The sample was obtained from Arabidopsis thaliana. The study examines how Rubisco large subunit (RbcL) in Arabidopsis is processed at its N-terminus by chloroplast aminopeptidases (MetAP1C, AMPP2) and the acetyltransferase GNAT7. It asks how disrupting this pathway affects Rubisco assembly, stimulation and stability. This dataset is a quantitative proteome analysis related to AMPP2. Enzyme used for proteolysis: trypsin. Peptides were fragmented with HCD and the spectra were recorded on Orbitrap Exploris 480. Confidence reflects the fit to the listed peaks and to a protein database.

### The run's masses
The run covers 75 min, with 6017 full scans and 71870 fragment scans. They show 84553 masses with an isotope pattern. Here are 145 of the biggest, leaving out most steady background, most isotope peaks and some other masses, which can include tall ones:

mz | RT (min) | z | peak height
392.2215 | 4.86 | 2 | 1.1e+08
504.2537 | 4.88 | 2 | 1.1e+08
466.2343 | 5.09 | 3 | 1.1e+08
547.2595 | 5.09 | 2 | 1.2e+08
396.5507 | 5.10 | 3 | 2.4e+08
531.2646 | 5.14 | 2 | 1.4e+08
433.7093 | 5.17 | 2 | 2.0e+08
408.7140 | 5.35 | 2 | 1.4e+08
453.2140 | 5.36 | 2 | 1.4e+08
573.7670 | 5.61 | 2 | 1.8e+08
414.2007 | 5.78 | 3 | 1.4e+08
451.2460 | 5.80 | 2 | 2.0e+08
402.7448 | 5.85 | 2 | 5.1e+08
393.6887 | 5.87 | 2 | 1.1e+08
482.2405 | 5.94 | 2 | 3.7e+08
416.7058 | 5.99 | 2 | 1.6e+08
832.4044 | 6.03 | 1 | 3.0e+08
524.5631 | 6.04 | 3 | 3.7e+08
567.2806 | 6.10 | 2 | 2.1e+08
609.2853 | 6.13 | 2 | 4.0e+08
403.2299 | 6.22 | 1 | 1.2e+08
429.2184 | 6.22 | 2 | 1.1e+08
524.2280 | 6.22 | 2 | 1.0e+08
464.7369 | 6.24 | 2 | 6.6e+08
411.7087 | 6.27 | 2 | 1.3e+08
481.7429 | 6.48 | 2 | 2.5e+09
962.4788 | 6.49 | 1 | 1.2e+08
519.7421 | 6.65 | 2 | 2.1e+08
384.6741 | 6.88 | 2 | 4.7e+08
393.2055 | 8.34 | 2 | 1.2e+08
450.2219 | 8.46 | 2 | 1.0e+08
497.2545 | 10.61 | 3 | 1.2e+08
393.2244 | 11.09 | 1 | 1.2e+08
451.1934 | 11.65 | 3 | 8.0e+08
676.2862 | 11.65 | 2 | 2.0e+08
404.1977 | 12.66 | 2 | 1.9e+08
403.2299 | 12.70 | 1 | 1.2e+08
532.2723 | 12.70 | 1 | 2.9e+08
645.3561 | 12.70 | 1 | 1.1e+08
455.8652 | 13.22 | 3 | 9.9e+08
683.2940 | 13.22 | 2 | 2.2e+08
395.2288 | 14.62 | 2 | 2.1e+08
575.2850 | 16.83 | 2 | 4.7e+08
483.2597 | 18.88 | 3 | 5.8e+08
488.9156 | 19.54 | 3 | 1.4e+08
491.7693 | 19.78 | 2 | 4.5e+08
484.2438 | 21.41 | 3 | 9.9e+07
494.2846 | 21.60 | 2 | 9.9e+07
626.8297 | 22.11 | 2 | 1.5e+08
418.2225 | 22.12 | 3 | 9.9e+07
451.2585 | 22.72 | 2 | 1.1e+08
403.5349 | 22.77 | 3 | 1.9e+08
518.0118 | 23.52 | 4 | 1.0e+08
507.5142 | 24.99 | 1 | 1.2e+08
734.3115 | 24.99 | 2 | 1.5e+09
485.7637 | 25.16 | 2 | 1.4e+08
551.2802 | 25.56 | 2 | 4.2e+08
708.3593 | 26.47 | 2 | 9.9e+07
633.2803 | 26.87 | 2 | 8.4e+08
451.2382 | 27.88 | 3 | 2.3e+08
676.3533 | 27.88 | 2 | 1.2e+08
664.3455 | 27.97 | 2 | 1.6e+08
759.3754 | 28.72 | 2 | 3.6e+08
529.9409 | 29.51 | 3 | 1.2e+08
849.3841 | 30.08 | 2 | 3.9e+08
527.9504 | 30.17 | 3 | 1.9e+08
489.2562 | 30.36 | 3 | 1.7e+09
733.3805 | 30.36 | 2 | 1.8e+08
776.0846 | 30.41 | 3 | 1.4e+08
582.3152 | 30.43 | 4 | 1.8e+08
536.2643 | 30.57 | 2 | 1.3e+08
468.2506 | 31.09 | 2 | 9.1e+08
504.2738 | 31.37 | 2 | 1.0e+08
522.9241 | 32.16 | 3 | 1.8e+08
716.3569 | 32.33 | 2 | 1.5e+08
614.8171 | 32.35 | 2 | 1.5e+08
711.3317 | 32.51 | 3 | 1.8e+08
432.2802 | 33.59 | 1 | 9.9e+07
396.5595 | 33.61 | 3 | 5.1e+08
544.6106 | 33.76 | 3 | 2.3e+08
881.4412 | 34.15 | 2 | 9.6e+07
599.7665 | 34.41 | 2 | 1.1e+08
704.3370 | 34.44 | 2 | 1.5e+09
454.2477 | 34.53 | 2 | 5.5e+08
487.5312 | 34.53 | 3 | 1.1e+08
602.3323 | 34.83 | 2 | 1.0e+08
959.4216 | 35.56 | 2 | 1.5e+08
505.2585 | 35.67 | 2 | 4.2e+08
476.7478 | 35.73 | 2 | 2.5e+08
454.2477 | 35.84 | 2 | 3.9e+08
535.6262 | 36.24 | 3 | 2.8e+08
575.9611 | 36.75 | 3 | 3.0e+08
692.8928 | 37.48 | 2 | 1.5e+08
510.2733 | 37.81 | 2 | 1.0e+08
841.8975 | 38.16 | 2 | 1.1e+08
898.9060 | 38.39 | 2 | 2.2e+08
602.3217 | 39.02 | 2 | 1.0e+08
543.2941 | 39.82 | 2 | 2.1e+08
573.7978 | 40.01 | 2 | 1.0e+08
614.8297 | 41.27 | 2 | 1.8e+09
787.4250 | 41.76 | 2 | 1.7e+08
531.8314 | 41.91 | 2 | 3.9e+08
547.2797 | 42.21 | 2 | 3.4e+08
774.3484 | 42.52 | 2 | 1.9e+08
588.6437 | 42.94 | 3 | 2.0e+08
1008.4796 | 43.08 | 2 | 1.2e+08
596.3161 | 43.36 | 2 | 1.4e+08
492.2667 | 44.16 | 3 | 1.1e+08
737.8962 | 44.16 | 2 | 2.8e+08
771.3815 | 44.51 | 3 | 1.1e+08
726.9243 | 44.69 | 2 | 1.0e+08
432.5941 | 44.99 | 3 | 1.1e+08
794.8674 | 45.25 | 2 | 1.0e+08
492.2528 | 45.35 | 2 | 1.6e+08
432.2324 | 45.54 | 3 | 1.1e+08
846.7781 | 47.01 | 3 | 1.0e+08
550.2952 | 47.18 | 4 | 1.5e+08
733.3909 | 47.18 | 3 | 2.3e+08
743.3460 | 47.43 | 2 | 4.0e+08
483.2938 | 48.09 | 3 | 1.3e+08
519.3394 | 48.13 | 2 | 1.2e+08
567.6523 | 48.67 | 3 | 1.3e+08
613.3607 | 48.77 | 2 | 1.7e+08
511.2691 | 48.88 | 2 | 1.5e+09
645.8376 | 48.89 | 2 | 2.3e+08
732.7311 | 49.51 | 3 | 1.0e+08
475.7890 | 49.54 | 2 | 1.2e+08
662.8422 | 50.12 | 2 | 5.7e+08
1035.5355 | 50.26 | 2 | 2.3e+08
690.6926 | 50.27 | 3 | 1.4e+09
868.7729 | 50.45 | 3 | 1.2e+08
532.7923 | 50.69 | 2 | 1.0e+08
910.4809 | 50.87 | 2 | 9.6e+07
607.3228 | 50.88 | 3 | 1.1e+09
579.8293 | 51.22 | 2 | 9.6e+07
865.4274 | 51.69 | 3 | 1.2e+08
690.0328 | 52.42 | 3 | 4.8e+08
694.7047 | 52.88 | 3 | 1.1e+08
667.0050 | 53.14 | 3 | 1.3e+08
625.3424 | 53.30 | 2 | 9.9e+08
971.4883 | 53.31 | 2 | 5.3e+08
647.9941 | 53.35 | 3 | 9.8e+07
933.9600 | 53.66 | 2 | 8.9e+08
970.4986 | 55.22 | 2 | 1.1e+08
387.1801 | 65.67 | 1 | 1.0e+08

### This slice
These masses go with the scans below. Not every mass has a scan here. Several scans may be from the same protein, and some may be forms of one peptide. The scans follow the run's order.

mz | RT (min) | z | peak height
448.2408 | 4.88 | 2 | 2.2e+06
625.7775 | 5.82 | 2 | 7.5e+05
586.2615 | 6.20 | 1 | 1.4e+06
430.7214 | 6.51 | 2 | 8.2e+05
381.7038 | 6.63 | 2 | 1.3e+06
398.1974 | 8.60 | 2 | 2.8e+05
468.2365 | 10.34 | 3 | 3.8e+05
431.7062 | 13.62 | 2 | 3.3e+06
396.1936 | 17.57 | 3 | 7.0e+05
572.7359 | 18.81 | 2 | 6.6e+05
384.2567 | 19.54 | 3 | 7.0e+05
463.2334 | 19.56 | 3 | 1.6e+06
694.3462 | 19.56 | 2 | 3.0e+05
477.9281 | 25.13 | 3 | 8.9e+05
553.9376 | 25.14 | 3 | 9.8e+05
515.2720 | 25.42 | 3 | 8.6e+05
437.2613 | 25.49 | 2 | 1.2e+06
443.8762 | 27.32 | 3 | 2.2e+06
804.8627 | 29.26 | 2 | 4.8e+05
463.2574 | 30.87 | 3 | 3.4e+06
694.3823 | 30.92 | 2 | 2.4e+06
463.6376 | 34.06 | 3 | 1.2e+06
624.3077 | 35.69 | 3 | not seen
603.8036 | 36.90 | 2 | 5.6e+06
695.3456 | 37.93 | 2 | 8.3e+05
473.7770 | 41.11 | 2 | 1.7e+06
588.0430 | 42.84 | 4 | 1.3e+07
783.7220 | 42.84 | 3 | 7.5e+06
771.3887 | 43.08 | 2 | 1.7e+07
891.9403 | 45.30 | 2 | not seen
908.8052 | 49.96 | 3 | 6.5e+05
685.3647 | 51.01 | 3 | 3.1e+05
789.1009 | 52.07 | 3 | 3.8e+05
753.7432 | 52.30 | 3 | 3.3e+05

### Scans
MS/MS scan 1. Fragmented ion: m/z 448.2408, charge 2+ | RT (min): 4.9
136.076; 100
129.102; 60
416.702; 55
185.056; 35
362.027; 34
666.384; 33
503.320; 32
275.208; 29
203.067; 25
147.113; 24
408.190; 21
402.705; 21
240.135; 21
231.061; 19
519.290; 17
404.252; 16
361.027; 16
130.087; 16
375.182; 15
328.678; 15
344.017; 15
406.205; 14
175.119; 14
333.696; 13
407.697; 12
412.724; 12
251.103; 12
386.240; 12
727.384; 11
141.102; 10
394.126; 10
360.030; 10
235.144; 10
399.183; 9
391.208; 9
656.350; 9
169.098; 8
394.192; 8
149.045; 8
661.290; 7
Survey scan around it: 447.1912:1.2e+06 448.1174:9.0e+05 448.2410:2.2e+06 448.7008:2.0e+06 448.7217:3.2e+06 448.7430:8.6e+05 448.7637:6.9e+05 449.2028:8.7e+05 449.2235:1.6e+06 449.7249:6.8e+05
ID: APAHLGSSR, probability 0.99
From: Guanosine nucleotide diphosphate dissociation inhibitor 1 (GDI1, Q96254)
Fragment ions:
175.119: y1
406.205: y4
519.290: y5
656.350: y6
328.678: y6²⁺
727.384: y7
412.724: y8²⁺
169.098: b2
240.135: b3
141.102: a2

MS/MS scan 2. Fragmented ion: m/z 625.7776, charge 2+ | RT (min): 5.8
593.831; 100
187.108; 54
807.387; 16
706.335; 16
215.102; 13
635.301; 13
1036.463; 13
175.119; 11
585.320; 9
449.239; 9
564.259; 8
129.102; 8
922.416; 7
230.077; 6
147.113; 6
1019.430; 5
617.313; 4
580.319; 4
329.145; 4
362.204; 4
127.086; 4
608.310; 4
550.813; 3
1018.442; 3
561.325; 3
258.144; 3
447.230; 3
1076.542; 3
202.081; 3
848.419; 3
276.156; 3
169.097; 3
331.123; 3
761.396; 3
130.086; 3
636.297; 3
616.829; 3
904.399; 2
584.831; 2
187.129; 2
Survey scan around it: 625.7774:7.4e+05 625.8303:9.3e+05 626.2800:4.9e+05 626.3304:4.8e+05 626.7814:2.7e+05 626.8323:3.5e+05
ID: DVNDTAADSSQK, probability 0.99
From: ATPase GET3D, chloroplastic (GET3D, Q6DYE4)
Fragment ions:
147.113: y1
362.204: y3
449.239: y4
564.259: y5
635.301: y6
706.335: y7
807.387: y8
922.416: y9
1036.463: y10
215.102: b2
329.145: b3
129.102: y1-H2O
130.086: y1-NH3
258.144: y2-NH3
904.399: y9-H2O
1018.442: y10-H2O
1019.430: y10-NH3
187.108: a2
202.081: int(ND-CO)
230.077: int(ND)
331.123: int(NDT)

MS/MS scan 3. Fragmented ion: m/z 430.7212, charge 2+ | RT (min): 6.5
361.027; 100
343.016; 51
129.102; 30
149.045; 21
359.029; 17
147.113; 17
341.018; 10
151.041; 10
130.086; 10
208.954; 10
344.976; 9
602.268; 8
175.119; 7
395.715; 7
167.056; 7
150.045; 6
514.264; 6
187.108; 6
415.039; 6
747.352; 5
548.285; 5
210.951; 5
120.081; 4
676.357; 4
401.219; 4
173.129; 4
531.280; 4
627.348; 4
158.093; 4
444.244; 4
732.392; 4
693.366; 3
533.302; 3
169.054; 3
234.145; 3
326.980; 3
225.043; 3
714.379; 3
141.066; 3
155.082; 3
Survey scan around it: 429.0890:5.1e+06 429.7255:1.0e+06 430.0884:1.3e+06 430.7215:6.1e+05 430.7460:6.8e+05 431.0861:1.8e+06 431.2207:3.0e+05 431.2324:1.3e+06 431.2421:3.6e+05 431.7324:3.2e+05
ID: LSESPEAK, probability 0.90
From: Uncharacterized protein AT4g17720 (dl4895c, O23612)
Fragment ions:
147.113: y1
444.244: y4
531.280: y5
747.352: y7
129.102: y1-H2O
130.086: y1-NH3
173.129: a2

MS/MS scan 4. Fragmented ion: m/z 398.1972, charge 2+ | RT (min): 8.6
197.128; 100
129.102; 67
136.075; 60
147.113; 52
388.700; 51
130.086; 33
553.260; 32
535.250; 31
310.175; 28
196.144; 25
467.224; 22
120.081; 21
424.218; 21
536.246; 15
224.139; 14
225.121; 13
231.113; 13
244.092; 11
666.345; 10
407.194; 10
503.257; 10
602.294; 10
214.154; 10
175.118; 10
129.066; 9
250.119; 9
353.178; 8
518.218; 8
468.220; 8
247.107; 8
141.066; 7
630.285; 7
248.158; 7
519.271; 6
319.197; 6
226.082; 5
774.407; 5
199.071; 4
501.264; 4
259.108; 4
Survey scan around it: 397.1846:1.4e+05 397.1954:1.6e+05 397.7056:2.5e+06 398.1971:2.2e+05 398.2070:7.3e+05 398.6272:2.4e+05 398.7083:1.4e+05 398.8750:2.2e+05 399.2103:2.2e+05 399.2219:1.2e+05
ID: EFEAATK, probability 0.98
From: TSA1-like protein (NAI2, Q9LSB4) (or a close relative)
Fragment ions:
147.113: y1
248.158: y2
319.197: y3
519.271: y5
666.345: y6
129.102: y1-H2O
130.086: y1-NH3
501.264: y5-H2O
259.108: b2-H2O
120.081: F immonium

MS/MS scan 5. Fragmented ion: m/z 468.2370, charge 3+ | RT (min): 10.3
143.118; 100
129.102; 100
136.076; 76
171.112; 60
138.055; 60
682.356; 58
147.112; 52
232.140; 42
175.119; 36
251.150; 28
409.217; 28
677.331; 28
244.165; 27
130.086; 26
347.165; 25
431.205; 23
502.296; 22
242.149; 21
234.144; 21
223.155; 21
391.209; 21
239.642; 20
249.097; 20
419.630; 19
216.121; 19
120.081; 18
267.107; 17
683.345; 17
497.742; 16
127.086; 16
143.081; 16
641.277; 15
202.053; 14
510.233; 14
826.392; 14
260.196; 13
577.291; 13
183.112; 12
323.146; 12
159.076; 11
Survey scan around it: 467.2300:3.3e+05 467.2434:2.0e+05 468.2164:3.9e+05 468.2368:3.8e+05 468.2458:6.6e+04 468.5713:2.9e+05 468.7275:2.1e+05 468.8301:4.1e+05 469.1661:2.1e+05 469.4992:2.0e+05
ID: HLASPAGKDEYSK, probability 0.95
From: NADPH--cytochrome P450 reductase 2 (ATR2, Q9SUM3)
Fragment ions:
147.112: y1
234.144: y2
641.277: y5
826.392: y7
497.742: y9²⁺
251.150: b2
409.217: b4
129.102: y1-H2O
130.086: y1-NH3
391.209: b4-H2O
223.155: a2
136.076: Y immonium

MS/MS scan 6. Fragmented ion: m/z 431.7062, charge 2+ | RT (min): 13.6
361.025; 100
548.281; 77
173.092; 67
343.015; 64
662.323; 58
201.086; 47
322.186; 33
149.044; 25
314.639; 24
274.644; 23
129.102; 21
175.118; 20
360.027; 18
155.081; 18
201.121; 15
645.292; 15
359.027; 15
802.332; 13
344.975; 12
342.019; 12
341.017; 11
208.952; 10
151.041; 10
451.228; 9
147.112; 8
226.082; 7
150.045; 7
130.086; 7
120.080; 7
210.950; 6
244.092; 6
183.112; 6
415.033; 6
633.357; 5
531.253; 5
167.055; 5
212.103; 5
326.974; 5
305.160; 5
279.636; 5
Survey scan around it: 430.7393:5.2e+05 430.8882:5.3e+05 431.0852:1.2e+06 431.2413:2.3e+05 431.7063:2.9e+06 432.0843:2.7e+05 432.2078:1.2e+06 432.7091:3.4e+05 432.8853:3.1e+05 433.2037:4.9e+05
ID: AENPEFR, probability 0.99
From: Proteasome subunit alpha type-6-A (PAA1, O81146)
Fragment ions:
175.118: y1
322.186: y2
451.228: y3
548.281: y4
274.644: y4²⁺
662.323: y5
201.086: b2
305.160: y2-NH3
531.253: y4-NH3
645.292: y5-NH3
173.092: a2
212.103: int(NP)
226.082: int(EN-H2O)
244.092: int(EN)
120.080: F immonium

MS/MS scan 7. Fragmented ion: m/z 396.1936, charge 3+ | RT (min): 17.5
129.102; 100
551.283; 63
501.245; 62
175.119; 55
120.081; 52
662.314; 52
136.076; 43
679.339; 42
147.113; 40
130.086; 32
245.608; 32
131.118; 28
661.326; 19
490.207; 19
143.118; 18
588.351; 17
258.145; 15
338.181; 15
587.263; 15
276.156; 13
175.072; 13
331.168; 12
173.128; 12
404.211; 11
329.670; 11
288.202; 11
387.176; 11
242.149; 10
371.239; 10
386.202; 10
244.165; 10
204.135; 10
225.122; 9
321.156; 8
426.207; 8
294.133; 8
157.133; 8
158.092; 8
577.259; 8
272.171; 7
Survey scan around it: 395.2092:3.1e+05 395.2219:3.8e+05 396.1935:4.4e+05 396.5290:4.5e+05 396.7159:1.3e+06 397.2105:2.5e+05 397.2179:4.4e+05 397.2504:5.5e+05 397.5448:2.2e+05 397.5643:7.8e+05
ID: AM[Oxidation]RDPVYYR, probability 0.99
From: Glutamate--tRNA ligase, cytoplasmic (At5g26710, O82462)
Fragment ions:
175.119: y1
338.181: y2
501.245: y3
490.207: b4
245.608: b4²⁺
587.263: b5
294.133: b5²⁺
158.092: y1-NH3
321.156: y2-NH3
426.207: b4-CH4SO
136.076: Y immonium

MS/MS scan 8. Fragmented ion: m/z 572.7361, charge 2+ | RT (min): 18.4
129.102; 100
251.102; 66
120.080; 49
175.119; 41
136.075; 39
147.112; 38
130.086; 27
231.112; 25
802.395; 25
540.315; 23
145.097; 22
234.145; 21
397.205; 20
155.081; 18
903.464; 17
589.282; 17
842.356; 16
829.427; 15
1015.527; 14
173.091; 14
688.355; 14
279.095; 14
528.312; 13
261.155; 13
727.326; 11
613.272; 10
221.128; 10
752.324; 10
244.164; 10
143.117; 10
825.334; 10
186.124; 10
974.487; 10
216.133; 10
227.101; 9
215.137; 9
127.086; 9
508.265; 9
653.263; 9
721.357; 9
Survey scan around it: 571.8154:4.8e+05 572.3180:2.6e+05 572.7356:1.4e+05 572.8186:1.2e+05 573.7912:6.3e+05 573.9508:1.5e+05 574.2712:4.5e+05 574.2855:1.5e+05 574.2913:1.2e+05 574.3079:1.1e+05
ID: DYNVDM[Oxidation]M[Oxidation]PK, probability 0.99
From: Guanosine nucleotide diphosphate dissociation inhibitor 1 (GDI1, Q96254) (or a close relative)
Fragment ions:
147.112: y1
244.164: y2
653.263: y5
752.324: y6
279.095: b2
129.102: y1-H2O
130.086: y1-NH3
251.102: a2
136.075: Y immonium

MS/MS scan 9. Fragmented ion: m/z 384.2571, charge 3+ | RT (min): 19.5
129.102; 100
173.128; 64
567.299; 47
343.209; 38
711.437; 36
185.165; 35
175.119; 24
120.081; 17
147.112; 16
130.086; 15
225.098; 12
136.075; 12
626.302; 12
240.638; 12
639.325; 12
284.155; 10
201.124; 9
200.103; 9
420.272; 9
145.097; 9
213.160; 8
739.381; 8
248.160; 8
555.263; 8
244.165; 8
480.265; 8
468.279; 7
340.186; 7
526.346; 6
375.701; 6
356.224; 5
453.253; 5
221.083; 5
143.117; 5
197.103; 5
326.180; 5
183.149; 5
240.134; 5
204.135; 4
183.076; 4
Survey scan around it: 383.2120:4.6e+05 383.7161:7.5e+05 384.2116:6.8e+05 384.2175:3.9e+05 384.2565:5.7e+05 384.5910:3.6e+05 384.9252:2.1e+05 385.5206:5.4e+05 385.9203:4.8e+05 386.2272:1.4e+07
ID: VLVKPLEKPK, probability 0.99
From: Small ribosomal subunit protein cS23y (At5g15760, Q9LFV0)
Fragment ions:
147.112: y1
244.165: y2
711.437: y6
356.224: y6²⁺
420.272: y7²⁺
526.346: y9²⁺
213.160: b2
129.102: y1-H2O
130.086: y1-NH3
185.165: a2
340.186: int(PLE)
468.279: int(KPLE)

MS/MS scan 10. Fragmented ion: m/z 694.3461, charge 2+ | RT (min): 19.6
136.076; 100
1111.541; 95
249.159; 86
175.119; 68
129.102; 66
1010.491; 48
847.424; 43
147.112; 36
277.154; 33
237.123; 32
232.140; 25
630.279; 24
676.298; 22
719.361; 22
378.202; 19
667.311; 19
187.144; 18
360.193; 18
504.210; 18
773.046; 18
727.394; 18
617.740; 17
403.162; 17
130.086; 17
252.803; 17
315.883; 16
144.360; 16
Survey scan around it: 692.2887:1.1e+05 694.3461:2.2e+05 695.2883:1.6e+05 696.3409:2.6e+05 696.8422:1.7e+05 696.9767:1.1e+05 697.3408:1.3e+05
ID: YLTYQETDAKR, probability 0.99
From: MATH domain-containing protein (AXX17_At3g30800, A0A178VE46)
Fragment ions:
175.119: y1
719.361: y6
360.193: y6²⁺
847.424: y7
1010.491: y8
1111.541: y9
277.154: b2
378.202: b3
249.159: a2
136.076: Y immonium

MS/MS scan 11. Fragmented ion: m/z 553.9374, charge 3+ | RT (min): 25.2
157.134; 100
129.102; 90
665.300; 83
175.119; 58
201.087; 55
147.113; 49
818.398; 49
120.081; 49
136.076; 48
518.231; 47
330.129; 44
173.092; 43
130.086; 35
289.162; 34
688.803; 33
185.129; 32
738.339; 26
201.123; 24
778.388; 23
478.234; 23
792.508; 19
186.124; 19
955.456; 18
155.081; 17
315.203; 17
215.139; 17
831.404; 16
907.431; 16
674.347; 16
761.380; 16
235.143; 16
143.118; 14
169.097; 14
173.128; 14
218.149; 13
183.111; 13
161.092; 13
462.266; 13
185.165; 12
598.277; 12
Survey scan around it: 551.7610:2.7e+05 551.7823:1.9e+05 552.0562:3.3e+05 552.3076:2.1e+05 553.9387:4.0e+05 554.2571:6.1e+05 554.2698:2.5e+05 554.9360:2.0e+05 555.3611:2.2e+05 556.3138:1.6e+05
ID: AIVYEEHGSPDSVTR, probability 0.99
From: Enoyl-[acyl-carrier-protein] reductase, mitochondrial (At3g45770, Q8LCU7)
Fragment ions:
175.119: y1
462.266: y4
674.347: y6
761.380: y7
818.398: y8
955.456: y9
478.234: y9²⁺
688.803: y12²⁺
738.339: y13²⁺
185.129: b2
598.277: y11-H2O²⁺
157.134: a2
136.076: Y immonium
Apparently also in the isolation window: AEEIFGGDNR, charge 2, m/z 554.26; its peaks: b2 201.087, y2 289.162, b3 330.129, y5 518.231, y6 665.300, y7 778.388, y8 907.431

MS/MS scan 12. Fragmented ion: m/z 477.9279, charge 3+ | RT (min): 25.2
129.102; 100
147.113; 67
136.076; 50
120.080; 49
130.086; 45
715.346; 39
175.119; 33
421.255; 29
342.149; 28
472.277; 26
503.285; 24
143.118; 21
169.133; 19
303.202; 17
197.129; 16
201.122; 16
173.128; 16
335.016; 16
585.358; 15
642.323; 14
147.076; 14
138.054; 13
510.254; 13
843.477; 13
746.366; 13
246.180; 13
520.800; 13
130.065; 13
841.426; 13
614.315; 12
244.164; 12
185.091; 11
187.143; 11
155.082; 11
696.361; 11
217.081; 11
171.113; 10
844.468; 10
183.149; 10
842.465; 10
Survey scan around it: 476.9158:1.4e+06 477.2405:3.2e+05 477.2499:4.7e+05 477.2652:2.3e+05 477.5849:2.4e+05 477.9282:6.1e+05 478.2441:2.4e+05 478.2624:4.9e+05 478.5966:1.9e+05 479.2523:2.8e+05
ID: KTELLTDQAEGVK, probability 0.99
From: Protein STRICTOSIDINE SYNTHASE-LIKE 5 (SSL5, Q9CAZ7)
Fragment ions:
147.113: y1
246.180: y2
303.202: y3
503.285: y5
746.366: y7
472.277: b4
585.358: b5
129.102: y1-H2O
130.086: y1-NH3
614.315: y6-NH3

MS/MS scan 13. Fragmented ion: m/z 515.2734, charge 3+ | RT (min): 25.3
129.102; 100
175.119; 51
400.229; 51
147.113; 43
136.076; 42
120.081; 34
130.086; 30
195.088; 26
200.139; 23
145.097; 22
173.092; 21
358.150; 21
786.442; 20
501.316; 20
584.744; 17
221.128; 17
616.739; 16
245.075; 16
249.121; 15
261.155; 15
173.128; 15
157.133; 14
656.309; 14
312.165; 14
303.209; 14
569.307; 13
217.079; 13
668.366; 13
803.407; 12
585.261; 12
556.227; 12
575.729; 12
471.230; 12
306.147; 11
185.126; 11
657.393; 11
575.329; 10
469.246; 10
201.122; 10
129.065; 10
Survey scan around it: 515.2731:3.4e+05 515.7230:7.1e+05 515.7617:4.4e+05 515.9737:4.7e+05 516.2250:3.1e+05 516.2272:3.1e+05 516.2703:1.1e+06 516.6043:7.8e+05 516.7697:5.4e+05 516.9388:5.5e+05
ID: KTALYDFHVAHGGK, probability 0.60
From: Aminomethyltransferase, mitochondrial (GDCST, O65396), if the peptide is right
Fragment ions:
147.113: y1
261.155: y3
469.246: y5
129.102: y1-H2O
130.086: y1-NH3
120.081: F immonium
136.076: Y immonium

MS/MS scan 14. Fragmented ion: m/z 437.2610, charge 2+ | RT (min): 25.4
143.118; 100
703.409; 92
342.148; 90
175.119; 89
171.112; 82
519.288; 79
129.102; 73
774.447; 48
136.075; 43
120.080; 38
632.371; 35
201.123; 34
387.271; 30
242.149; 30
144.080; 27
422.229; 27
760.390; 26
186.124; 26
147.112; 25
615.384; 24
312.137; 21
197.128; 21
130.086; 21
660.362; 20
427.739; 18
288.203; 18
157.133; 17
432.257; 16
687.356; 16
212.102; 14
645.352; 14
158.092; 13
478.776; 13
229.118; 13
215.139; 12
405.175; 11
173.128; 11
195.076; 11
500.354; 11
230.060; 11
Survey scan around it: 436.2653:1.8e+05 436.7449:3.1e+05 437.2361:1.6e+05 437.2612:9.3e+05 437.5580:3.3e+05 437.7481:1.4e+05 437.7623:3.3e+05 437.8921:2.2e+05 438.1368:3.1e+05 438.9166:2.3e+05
ID: VAALSGSLR, probability 0.99
From: NADPH:quinone oxidoreductase (NQR, Q9LK88)
Fragment ions:
175.119: y1
288.203: y2
432.257: y4
519.288: y5
632.371: y6
703.409: y7
774.447: y8
171.112: b2
242.149: b3
158.092: y1-NH3
143.118: a2
173.128: int(LS-CO)
201.123: int(LS)

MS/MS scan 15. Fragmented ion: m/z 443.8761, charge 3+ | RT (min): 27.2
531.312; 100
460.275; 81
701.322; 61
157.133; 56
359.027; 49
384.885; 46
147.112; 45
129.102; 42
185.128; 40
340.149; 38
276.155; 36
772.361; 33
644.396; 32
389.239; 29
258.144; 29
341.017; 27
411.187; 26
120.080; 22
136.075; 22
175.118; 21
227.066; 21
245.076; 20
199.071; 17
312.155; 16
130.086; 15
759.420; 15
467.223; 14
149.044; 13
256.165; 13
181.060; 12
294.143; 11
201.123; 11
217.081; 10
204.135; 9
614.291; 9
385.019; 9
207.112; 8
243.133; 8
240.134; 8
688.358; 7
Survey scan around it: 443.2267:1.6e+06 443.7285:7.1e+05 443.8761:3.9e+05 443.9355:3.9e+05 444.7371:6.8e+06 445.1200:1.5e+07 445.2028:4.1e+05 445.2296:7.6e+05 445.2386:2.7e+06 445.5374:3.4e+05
ID: DGKPYVM[Oxidation]FGDGK, probability 0.60
From: Divinyl chlorophyllide a 8-vinyl-reductase, chloroplastic (DVR, Q1H537), if the peptide is right
Fragment ions:
147.112: y1
204.135: y2
129.102: y1-H2O
130.086: y1-NH3
120.080: F immonium
136.075: Y immonium
Apparently also in the isolation window: EDLAALEK, charge 2, m/z 444.74; its peaks: b2 245.076, y2 276.155, y3 389.239, y4 460.275, y5 531.312, y6 644.396, y7 759.420

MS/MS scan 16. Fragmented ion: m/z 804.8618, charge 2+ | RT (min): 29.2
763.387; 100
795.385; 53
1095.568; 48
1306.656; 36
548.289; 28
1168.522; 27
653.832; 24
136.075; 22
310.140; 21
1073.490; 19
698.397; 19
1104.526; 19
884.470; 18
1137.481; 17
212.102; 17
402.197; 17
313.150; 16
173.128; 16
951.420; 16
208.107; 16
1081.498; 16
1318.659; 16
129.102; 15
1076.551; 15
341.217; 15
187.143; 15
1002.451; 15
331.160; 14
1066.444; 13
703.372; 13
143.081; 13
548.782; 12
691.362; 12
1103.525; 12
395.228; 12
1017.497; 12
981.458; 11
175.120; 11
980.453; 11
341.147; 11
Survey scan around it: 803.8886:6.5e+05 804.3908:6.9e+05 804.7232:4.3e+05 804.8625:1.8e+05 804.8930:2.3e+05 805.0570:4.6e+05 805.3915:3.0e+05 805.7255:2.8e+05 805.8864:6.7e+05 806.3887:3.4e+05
ID: AAESIADASINEDM[Oxidation]R, probability 0.90
From: phosphoglucomutase (alpha-D-glucose-1,6-bisphosphate-dependent) (AT9943_LOCUS2029, A0A7G2DSK9)
Fragment ions:
175.120: y1
951.420: y8
1066.444: y9
1137.481: y10
143.081: b2
1002.451: y9-CH4SO
1073.490: y10-CH4SO
341.147: b4-H2O

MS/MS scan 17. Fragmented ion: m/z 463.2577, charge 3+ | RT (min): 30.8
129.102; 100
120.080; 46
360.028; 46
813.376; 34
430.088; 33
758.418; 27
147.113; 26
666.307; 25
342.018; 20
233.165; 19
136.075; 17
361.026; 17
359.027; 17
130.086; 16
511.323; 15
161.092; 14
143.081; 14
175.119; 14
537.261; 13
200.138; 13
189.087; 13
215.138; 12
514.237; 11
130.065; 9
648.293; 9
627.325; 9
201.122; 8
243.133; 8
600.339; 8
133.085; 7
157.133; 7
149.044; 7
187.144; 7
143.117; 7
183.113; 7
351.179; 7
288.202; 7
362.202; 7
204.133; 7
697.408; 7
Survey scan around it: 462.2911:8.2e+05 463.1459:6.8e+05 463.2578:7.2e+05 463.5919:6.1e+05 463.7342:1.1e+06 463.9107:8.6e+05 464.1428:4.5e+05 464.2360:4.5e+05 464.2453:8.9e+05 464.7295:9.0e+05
ID: STLEAKPWISQK, probability 0.90
From: Small ribosomal subunit protein cS23z (At1g68590, Q9SX22)
Fragment ions:
147.113: y1
362.202: y3
758.418: y6
600.339: y10²⁺
189.087: b2
129.102: y1-H2O
130.086: y1-NH3
161.092: a2

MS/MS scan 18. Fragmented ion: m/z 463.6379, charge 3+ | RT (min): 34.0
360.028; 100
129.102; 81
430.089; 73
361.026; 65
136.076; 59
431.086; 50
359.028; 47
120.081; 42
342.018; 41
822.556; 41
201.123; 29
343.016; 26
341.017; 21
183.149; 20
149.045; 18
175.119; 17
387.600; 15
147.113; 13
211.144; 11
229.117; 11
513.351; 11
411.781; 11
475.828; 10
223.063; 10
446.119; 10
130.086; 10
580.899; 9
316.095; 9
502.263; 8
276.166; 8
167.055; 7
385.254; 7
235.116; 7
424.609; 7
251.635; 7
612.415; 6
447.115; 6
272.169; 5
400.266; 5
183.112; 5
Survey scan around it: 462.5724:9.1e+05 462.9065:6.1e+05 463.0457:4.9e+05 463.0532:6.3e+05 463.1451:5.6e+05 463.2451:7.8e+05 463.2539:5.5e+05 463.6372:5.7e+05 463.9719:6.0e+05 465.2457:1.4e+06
ID: VEPLKPLVIKPR, probability 0.99
From: NADPH--cytochrome P450 reductase 2 (ATR2, Q9SUM3)
Fragment ions:
175.119: y1
272.169: y2
400.266: y3
513.351: y4
612.415: y5
822.556: y7
411.781: y7²⁺
475.828: y8²⁺
580.899: y10²⁺
387.600: y10³⁺
229.117: b2
201.123: a2

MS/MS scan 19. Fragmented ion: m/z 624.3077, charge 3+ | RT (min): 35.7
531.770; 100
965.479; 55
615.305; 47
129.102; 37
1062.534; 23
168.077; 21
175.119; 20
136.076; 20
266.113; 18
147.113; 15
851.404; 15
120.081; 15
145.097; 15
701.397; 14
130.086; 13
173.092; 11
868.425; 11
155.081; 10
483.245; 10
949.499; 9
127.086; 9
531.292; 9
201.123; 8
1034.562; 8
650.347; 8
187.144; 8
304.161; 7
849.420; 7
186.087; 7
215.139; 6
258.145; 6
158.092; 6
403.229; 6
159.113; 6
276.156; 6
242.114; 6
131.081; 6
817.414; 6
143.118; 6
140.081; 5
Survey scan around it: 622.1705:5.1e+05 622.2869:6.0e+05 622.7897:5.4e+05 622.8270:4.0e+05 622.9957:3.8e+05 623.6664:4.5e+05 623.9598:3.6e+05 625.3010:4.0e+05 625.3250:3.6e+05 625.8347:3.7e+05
ID: ATSAGM[Oxidation]KEQEAVNFLEK with an M+2 precursor, probability 0.90
From: Proteasome subunit alpha type-6-A (PAA1, O81146) (or a close relative)
Fragment ions:
147.113: y1
276.156: y2
650.347: y5
949.499: y8
173.092: b2
129.102: y1-H2O
130.086: y1-NH3
258.145: y2-H2O
155.081: b2-H2O
242.114: b3-H2O
145.097: a2
120.081: F immonium

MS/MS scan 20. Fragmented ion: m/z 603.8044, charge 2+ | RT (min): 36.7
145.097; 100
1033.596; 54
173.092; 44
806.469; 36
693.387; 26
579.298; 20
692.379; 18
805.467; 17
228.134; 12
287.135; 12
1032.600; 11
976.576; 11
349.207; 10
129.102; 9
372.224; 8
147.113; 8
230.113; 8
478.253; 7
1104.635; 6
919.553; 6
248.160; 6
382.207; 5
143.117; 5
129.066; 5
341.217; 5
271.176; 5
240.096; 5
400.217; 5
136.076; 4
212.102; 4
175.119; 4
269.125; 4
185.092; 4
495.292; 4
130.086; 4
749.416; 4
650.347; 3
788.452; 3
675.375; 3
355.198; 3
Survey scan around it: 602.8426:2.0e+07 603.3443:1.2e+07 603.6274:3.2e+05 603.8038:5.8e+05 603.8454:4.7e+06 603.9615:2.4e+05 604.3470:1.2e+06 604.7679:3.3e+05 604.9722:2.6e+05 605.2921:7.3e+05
ID: EQEAVNFLEK, probability 0.75
From: Proteasome subunit alpha type-6-A (PAA1, O81146) (or a close relative), if the peptide is right
Fragment ions:
147.113: y1
650.347: y5
749.416: y6
129.102: y1-H2O
130.086: y1-NH3
240.096: b2-H2O
230.113: a2
Apparently also in the isolation window: TAGGLLLTETTK, charge 2, m/z 602.84; its peaks: b2 173.092, y2 248.160, b4 287.135, y3 349.207, b5 400.217, y4 478.253, y5 579.298, y6 692.379, y7 805.467, y10 1032.600

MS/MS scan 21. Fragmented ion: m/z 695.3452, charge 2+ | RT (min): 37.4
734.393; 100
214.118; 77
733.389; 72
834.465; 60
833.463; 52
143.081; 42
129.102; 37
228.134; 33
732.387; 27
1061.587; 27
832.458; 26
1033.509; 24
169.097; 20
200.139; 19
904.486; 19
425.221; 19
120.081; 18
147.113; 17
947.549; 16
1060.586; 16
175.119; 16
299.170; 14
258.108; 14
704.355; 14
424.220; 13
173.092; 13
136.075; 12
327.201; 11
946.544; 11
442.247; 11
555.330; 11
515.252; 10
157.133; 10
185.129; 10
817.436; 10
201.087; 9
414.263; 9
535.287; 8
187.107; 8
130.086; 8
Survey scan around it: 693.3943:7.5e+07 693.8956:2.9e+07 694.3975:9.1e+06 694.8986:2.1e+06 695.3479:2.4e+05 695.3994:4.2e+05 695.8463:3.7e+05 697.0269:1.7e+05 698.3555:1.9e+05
ID: AEGVESLSEAELR, probability 0.90
From: Mitochondrial proton/calcium exchanger protein (LETM2, F4IBH5)
Fragment ions:
175.119: y1
704.355: y6
817.436: y7
1033.509: y9
201.087: b2
258.108: b3
173.092: a2

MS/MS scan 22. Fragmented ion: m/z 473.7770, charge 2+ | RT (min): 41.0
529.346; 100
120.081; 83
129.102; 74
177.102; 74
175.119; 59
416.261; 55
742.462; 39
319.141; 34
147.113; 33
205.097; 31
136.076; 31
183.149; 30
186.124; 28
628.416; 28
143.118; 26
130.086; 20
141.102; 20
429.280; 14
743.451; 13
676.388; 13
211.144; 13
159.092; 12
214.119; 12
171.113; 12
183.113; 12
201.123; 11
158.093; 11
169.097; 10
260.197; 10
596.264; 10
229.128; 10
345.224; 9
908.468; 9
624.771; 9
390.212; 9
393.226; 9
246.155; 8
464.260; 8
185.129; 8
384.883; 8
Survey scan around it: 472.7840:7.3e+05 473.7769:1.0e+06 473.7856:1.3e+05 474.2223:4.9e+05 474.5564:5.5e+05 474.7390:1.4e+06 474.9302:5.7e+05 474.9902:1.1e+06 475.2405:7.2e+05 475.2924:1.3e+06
ID: GFNVIAVAR, probability 0.99
From: Divinyl chlorophyllide a 8-vinyl-reductase, chloroplastic (DVR, Q1H537)
Fragment ions:
175.119: y1
246.155: y2
345.224: y3
416.261: y4
529.346: y5
628.416: y6
742.462: y7
205.097: b2
319.141: b3
158.093: y1-NH3
229.128: y2-NH3
177.102: a2
143.118: int(AV-CO)
171.113: int(AV)
185.129: int(IA)
186.124: int(NV-CO)
214.119: int(NV)
120.081: F immonium

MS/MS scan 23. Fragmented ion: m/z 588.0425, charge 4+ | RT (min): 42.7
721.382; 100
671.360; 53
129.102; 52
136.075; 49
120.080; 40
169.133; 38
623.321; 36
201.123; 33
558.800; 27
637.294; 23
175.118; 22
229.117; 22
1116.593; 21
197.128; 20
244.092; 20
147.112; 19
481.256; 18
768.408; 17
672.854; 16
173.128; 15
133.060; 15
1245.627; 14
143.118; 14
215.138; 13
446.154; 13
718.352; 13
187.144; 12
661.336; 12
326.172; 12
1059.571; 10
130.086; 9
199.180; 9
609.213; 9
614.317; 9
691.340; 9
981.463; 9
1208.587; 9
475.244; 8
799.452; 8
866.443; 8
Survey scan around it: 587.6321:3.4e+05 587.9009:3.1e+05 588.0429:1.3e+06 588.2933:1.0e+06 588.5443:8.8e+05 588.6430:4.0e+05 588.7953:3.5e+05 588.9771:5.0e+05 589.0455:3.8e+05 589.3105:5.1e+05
ID: DQSDYVSIPVEGPYKPVHYR, probability 0.99
From: Adenosylhomocysteinase 2 (SAHH2, Q9LK36)
Fragment ions:
175.118: y1
475.244: y3
671.360: y5
799.452: y6
1059.571: y8
1116.593: y9
558.800: y9²⁺
1245.627: y10
623.321: y10²⁺
672.854: y11²⁺
721.382: y12²⁺
481.256: y12³⁺
244.092: b2
446.154: b4
609.213: b5
614.317: y10-H2O²⁺
169.133: int(PV-CO)
173.128: int(SI-CO)
197.128: int(PV)
201.123: int(SI)
229.117: int(VE)
326.172: int(PVE)
136.075: Y immonium

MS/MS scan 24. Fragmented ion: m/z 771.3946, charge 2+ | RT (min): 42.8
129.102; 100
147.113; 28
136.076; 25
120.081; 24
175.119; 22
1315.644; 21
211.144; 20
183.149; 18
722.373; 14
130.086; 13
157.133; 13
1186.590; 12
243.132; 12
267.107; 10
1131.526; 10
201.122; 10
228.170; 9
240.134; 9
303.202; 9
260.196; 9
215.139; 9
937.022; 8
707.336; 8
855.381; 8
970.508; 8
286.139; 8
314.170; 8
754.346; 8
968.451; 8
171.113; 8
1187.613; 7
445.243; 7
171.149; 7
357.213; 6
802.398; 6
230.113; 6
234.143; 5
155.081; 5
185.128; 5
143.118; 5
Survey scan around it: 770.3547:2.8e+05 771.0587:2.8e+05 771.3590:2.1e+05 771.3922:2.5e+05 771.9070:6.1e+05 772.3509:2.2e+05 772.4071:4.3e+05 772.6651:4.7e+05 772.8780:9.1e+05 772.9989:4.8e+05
ID: not identified

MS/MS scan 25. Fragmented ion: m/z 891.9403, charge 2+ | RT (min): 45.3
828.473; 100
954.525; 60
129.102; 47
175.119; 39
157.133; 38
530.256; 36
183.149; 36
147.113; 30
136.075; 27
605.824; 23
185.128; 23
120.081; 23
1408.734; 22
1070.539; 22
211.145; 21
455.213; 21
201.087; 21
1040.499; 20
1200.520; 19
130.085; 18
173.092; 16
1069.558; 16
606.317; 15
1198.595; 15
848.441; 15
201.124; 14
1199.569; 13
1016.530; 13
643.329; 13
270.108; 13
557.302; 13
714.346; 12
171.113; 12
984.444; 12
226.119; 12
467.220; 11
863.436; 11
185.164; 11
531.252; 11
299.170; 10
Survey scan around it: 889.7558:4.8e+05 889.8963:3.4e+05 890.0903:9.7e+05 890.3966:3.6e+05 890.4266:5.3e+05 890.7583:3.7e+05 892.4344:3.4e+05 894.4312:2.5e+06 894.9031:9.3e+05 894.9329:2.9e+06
ID: AESSPLEDPTLLPEER, probability 0.99
From: Sodium-dependent phosphate transport protein 1, chloroplastic (ANTR1, O82390)
Fragment ions:
175.119: y1
530.256: y4
954.525: y8
1069.558: y9
1198.595: y10
1408.734: y12
201.087: b2
270.108: b3-H2O
173.092: a2
455.213: int(PLED)

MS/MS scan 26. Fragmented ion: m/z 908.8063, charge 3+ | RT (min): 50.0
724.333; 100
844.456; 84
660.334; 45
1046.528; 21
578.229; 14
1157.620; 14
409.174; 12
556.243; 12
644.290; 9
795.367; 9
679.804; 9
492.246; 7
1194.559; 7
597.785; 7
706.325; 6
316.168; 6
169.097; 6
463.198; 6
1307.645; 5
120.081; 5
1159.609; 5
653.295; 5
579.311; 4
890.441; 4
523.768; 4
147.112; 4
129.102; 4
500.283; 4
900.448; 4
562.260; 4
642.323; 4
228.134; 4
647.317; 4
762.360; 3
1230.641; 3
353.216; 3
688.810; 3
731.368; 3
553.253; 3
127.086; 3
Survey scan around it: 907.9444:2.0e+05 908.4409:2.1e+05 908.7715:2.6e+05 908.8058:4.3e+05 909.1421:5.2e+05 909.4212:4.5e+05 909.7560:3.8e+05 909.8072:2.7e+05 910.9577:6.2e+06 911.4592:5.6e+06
ID: RLYQM[Oxidation]QETGALLFPAINVNDSVTK, probability 0.60
From: Adenosylhomocysteinase 2 (SAHH2, Q9LK36), if the peptide is right
Fragment ions:
147.112: y1
1157.620: y11
579.311: y11²⁺
562.260: b9²⁺
1194.559: b10
597.785: b10²⁺
1307.645: b11
129.102: y1-H2O
127.086: b2-NH3²⁺
553.253: b9-H2O²⁺
120.081: F immonium

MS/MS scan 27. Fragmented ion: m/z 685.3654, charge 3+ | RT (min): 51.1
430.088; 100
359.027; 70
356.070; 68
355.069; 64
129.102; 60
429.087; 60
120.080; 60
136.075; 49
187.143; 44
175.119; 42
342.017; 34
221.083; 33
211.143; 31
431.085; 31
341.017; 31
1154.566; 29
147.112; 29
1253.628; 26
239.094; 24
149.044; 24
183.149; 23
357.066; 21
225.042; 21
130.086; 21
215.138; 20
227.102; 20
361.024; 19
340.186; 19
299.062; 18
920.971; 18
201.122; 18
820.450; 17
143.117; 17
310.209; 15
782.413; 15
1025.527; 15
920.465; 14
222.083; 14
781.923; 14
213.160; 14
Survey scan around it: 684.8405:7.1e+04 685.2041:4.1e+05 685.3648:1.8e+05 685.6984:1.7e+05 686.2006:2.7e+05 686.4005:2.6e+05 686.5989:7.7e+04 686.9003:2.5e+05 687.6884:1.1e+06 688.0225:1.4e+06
ID: LTNYPLVVEYLDTETKR, probability 0.90
From: Vacuolar protein sorting-associated protein 35A (VPS35A, Q7X659)
Fragment ions:
175.119: y1
1025.527: y8
1154.566: y9
1253.628: y10
781.923: y13²⁺
920.465: y15²⁺
215.138: b2
187.143: a2
310.209: int(PLV)
136.075: Y immonium
920.971: y15²⁺ isotope

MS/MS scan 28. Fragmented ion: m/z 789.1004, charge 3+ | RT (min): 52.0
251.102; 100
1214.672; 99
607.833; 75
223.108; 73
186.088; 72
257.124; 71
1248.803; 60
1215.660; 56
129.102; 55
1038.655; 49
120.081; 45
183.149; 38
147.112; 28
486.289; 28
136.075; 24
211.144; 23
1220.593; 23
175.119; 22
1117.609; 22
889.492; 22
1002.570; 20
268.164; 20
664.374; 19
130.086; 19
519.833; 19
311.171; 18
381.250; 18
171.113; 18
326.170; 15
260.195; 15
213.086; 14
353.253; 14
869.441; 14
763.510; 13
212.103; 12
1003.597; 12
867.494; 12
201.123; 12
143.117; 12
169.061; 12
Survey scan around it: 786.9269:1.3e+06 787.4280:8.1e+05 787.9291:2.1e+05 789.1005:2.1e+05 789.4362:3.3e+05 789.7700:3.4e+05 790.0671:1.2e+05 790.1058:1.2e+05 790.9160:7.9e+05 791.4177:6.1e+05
ID: ANAVEEDTSSLPLPTLLKPELK, probability 0.90
From: Large ribosomal subunit protein uL1c (AN1_LOCUS10774, A0A654F199)
Fragment ions:
147.112: y1
260.195: y2
486.289: y4
1038.655: y9
519.833: y9²⁺
1248.803: y11
186.088: b2
257.124: b3
129.102: y1-H2O
130.086: y1-NH3
867.494: y16-H2O²⁺
169.061: b2-NH3

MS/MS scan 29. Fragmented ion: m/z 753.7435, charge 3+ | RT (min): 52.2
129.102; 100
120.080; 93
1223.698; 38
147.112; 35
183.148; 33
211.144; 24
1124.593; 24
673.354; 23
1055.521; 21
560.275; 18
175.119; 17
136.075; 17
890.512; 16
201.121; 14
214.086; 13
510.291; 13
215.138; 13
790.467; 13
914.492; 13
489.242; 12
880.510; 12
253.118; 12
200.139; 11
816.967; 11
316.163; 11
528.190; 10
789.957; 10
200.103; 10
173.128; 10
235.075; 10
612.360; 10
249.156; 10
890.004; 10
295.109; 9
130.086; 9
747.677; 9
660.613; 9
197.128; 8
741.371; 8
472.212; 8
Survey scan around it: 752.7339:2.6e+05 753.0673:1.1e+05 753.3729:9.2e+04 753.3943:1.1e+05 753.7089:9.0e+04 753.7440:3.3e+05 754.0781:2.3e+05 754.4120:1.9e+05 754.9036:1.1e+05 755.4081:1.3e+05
ID: VSFM[Oxidation]EAGAVKPLVQLLANNNK, probability 0.90
From: phosphoglucomutase (alpha-D-glucose-1,6-bisphosphate-dependent) (AT9943_LOCUS2029, A0A7G2DSK9)
Fragment ions:
147.112: y1
489.242: y4
560.275: y5
673.354: y6
914.492: y8
1223.698: y11
612.360: y11²⁺
789.957: y15²⁺
890.004: y17²⁺
129.102: y1-H2O
130.086: y1-NH3
472.212: y4-NH3
816.967: y16-NH3²⁺
316.163: b3-H2O
183.148: int(PL-CO)
200.103: int(AGA)
211.144: int(PL)
295.109: int(FM[Oxidation])
120.080: F immonium
890.512: y17²⁺ isotope

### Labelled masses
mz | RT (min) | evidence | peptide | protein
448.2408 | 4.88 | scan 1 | APAHLGSSR | GDI1
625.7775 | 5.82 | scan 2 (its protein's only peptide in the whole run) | DVNDTAADSSQK | GET3D (rests on one peptide)
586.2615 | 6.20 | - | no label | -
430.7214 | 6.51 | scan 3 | LSESPEAK | Uncharacterized protein AT4g17720 (O23612)
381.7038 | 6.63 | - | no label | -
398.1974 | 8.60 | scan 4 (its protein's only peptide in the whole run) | EFEAATK | NAI2 (or a close relative) (rests on one peptide)
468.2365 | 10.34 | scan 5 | HLASPAGKDEYSK | ATR2
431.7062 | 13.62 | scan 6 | AENPEFR | PAA1
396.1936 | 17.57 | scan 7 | AM[Oxidation]RDPVYYR | At5g26710
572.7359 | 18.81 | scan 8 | DYNVDM[Oxidation]M[Oxidation]PK | GDI1 (or a close relative)
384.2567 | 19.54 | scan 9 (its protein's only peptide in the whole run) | VLVKPLEKPK | At5g15760 (rests on one peptide)
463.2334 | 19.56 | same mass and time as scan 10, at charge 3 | YLTYQETDAKR | MATH domain-containing protein (A0A178VE46)
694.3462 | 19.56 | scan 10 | YLTYQETDAKR | MATH domain-containing protein (A0A178VE46)
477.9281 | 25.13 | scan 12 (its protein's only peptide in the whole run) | KTELLTDQAEGVK | SSL5 (rests on one peptide)
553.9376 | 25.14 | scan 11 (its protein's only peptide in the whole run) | AIVYEEHGSPDSVTR | At3g45770 (rests on one peptide)
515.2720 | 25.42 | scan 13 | KTALYDFHVAHGGK (uncertain) | GDCST, if the peptide is right
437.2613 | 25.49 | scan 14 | VAALSGSLR | NQR
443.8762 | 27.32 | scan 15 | DGKPYVM[Oxidation]FGDGK (uncertain) | DVR, if the peptide is right
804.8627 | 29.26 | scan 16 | AAESIADASINEDM[Oxidation]R | phosphoglucomutase (alpha-D-glucose-1,6-bisphosphate-dependent) (A0A7G2DSK9)
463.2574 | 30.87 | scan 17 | STLEAKPWISQK | At1g68590
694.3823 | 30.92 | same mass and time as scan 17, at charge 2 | STLEAKPWISQK | At1g68590
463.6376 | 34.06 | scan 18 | VEPLKPLVIKPR | ATR2
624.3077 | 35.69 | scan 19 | ATSAGM[Oxidation]KEQEAVNFLEK with an M+2 precursor | PAA1 (or a close relative)
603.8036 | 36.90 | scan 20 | EQEAVNFLEK (uncertain) | PAA1 (or a close relative), if the peptide is right
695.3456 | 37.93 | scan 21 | AEGVESLSEAELR | LETM2
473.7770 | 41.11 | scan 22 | GFNVIAVAR | DVR
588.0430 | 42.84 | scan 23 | DQSDYVSIPVEGPYKPVHYR | SAHH2
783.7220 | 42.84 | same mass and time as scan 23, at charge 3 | DQSDYVSIPVEGPYKPVHYR | SAHH2
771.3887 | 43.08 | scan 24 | no label | -
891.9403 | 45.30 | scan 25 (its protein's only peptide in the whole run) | AESSPLEDPTLLPEER | ANTR1 (rests on one peptide)
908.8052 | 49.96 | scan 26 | RLYQM[Oxidation]QETGALLFPAINVNDSVTK (uncertain) | SAHH2, if the peptide is right
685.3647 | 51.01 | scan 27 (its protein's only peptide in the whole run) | LTNYPLVVEYLDTETKR | VPS35A (rests on one peptide)
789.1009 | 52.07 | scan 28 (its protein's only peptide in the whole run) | ANAVEEDTSSLPLPTLLKPELK | Large ribosomal subunit protein uL1c (A0A654F199) (rests on one peptide)
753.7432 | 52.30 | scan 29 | VSFM[Oxidation]EAGAVKPLVQLLANNNK | phosphoglucomutase (alpha-D-glucose-1,6-bisphosphate-dependent) (A0A7G2DSK9)

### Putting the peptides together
- Scans 1 and 8: 2 peptides of Guanosine nucleotide diphosphate dissociation inhibitor 1 (GDI1, Q96254). These scans cover residues 61-78 of its 445 residues. 1 of the peptides could also come from a close relative.
- Scans 5 and 18: 2 peptides of NADPH--cytochrome P450 reductase 2 (ATR2, Q9SUM3). These scans cover residues 83-94 and 440-452 of its 711 residues.
- Scans 6 and 19: 2 peptides of Proteasome subunit alpha type-6-A (PAA1, O81146). These scans cover residues 165-181 and 222-228 of its 246 residues. 1 of the peptides could also come from a close relative. Scan 20 may belong here too.
- Scans 16 and 29: 2 peptides of phosphoglucomutase (alpha-D-glucose-1,6-bisphosphate-dependent) (AT9943_LOCUS2029, A0A7G2DSK9). These scans cover residues 445-480 of its 1433 residues.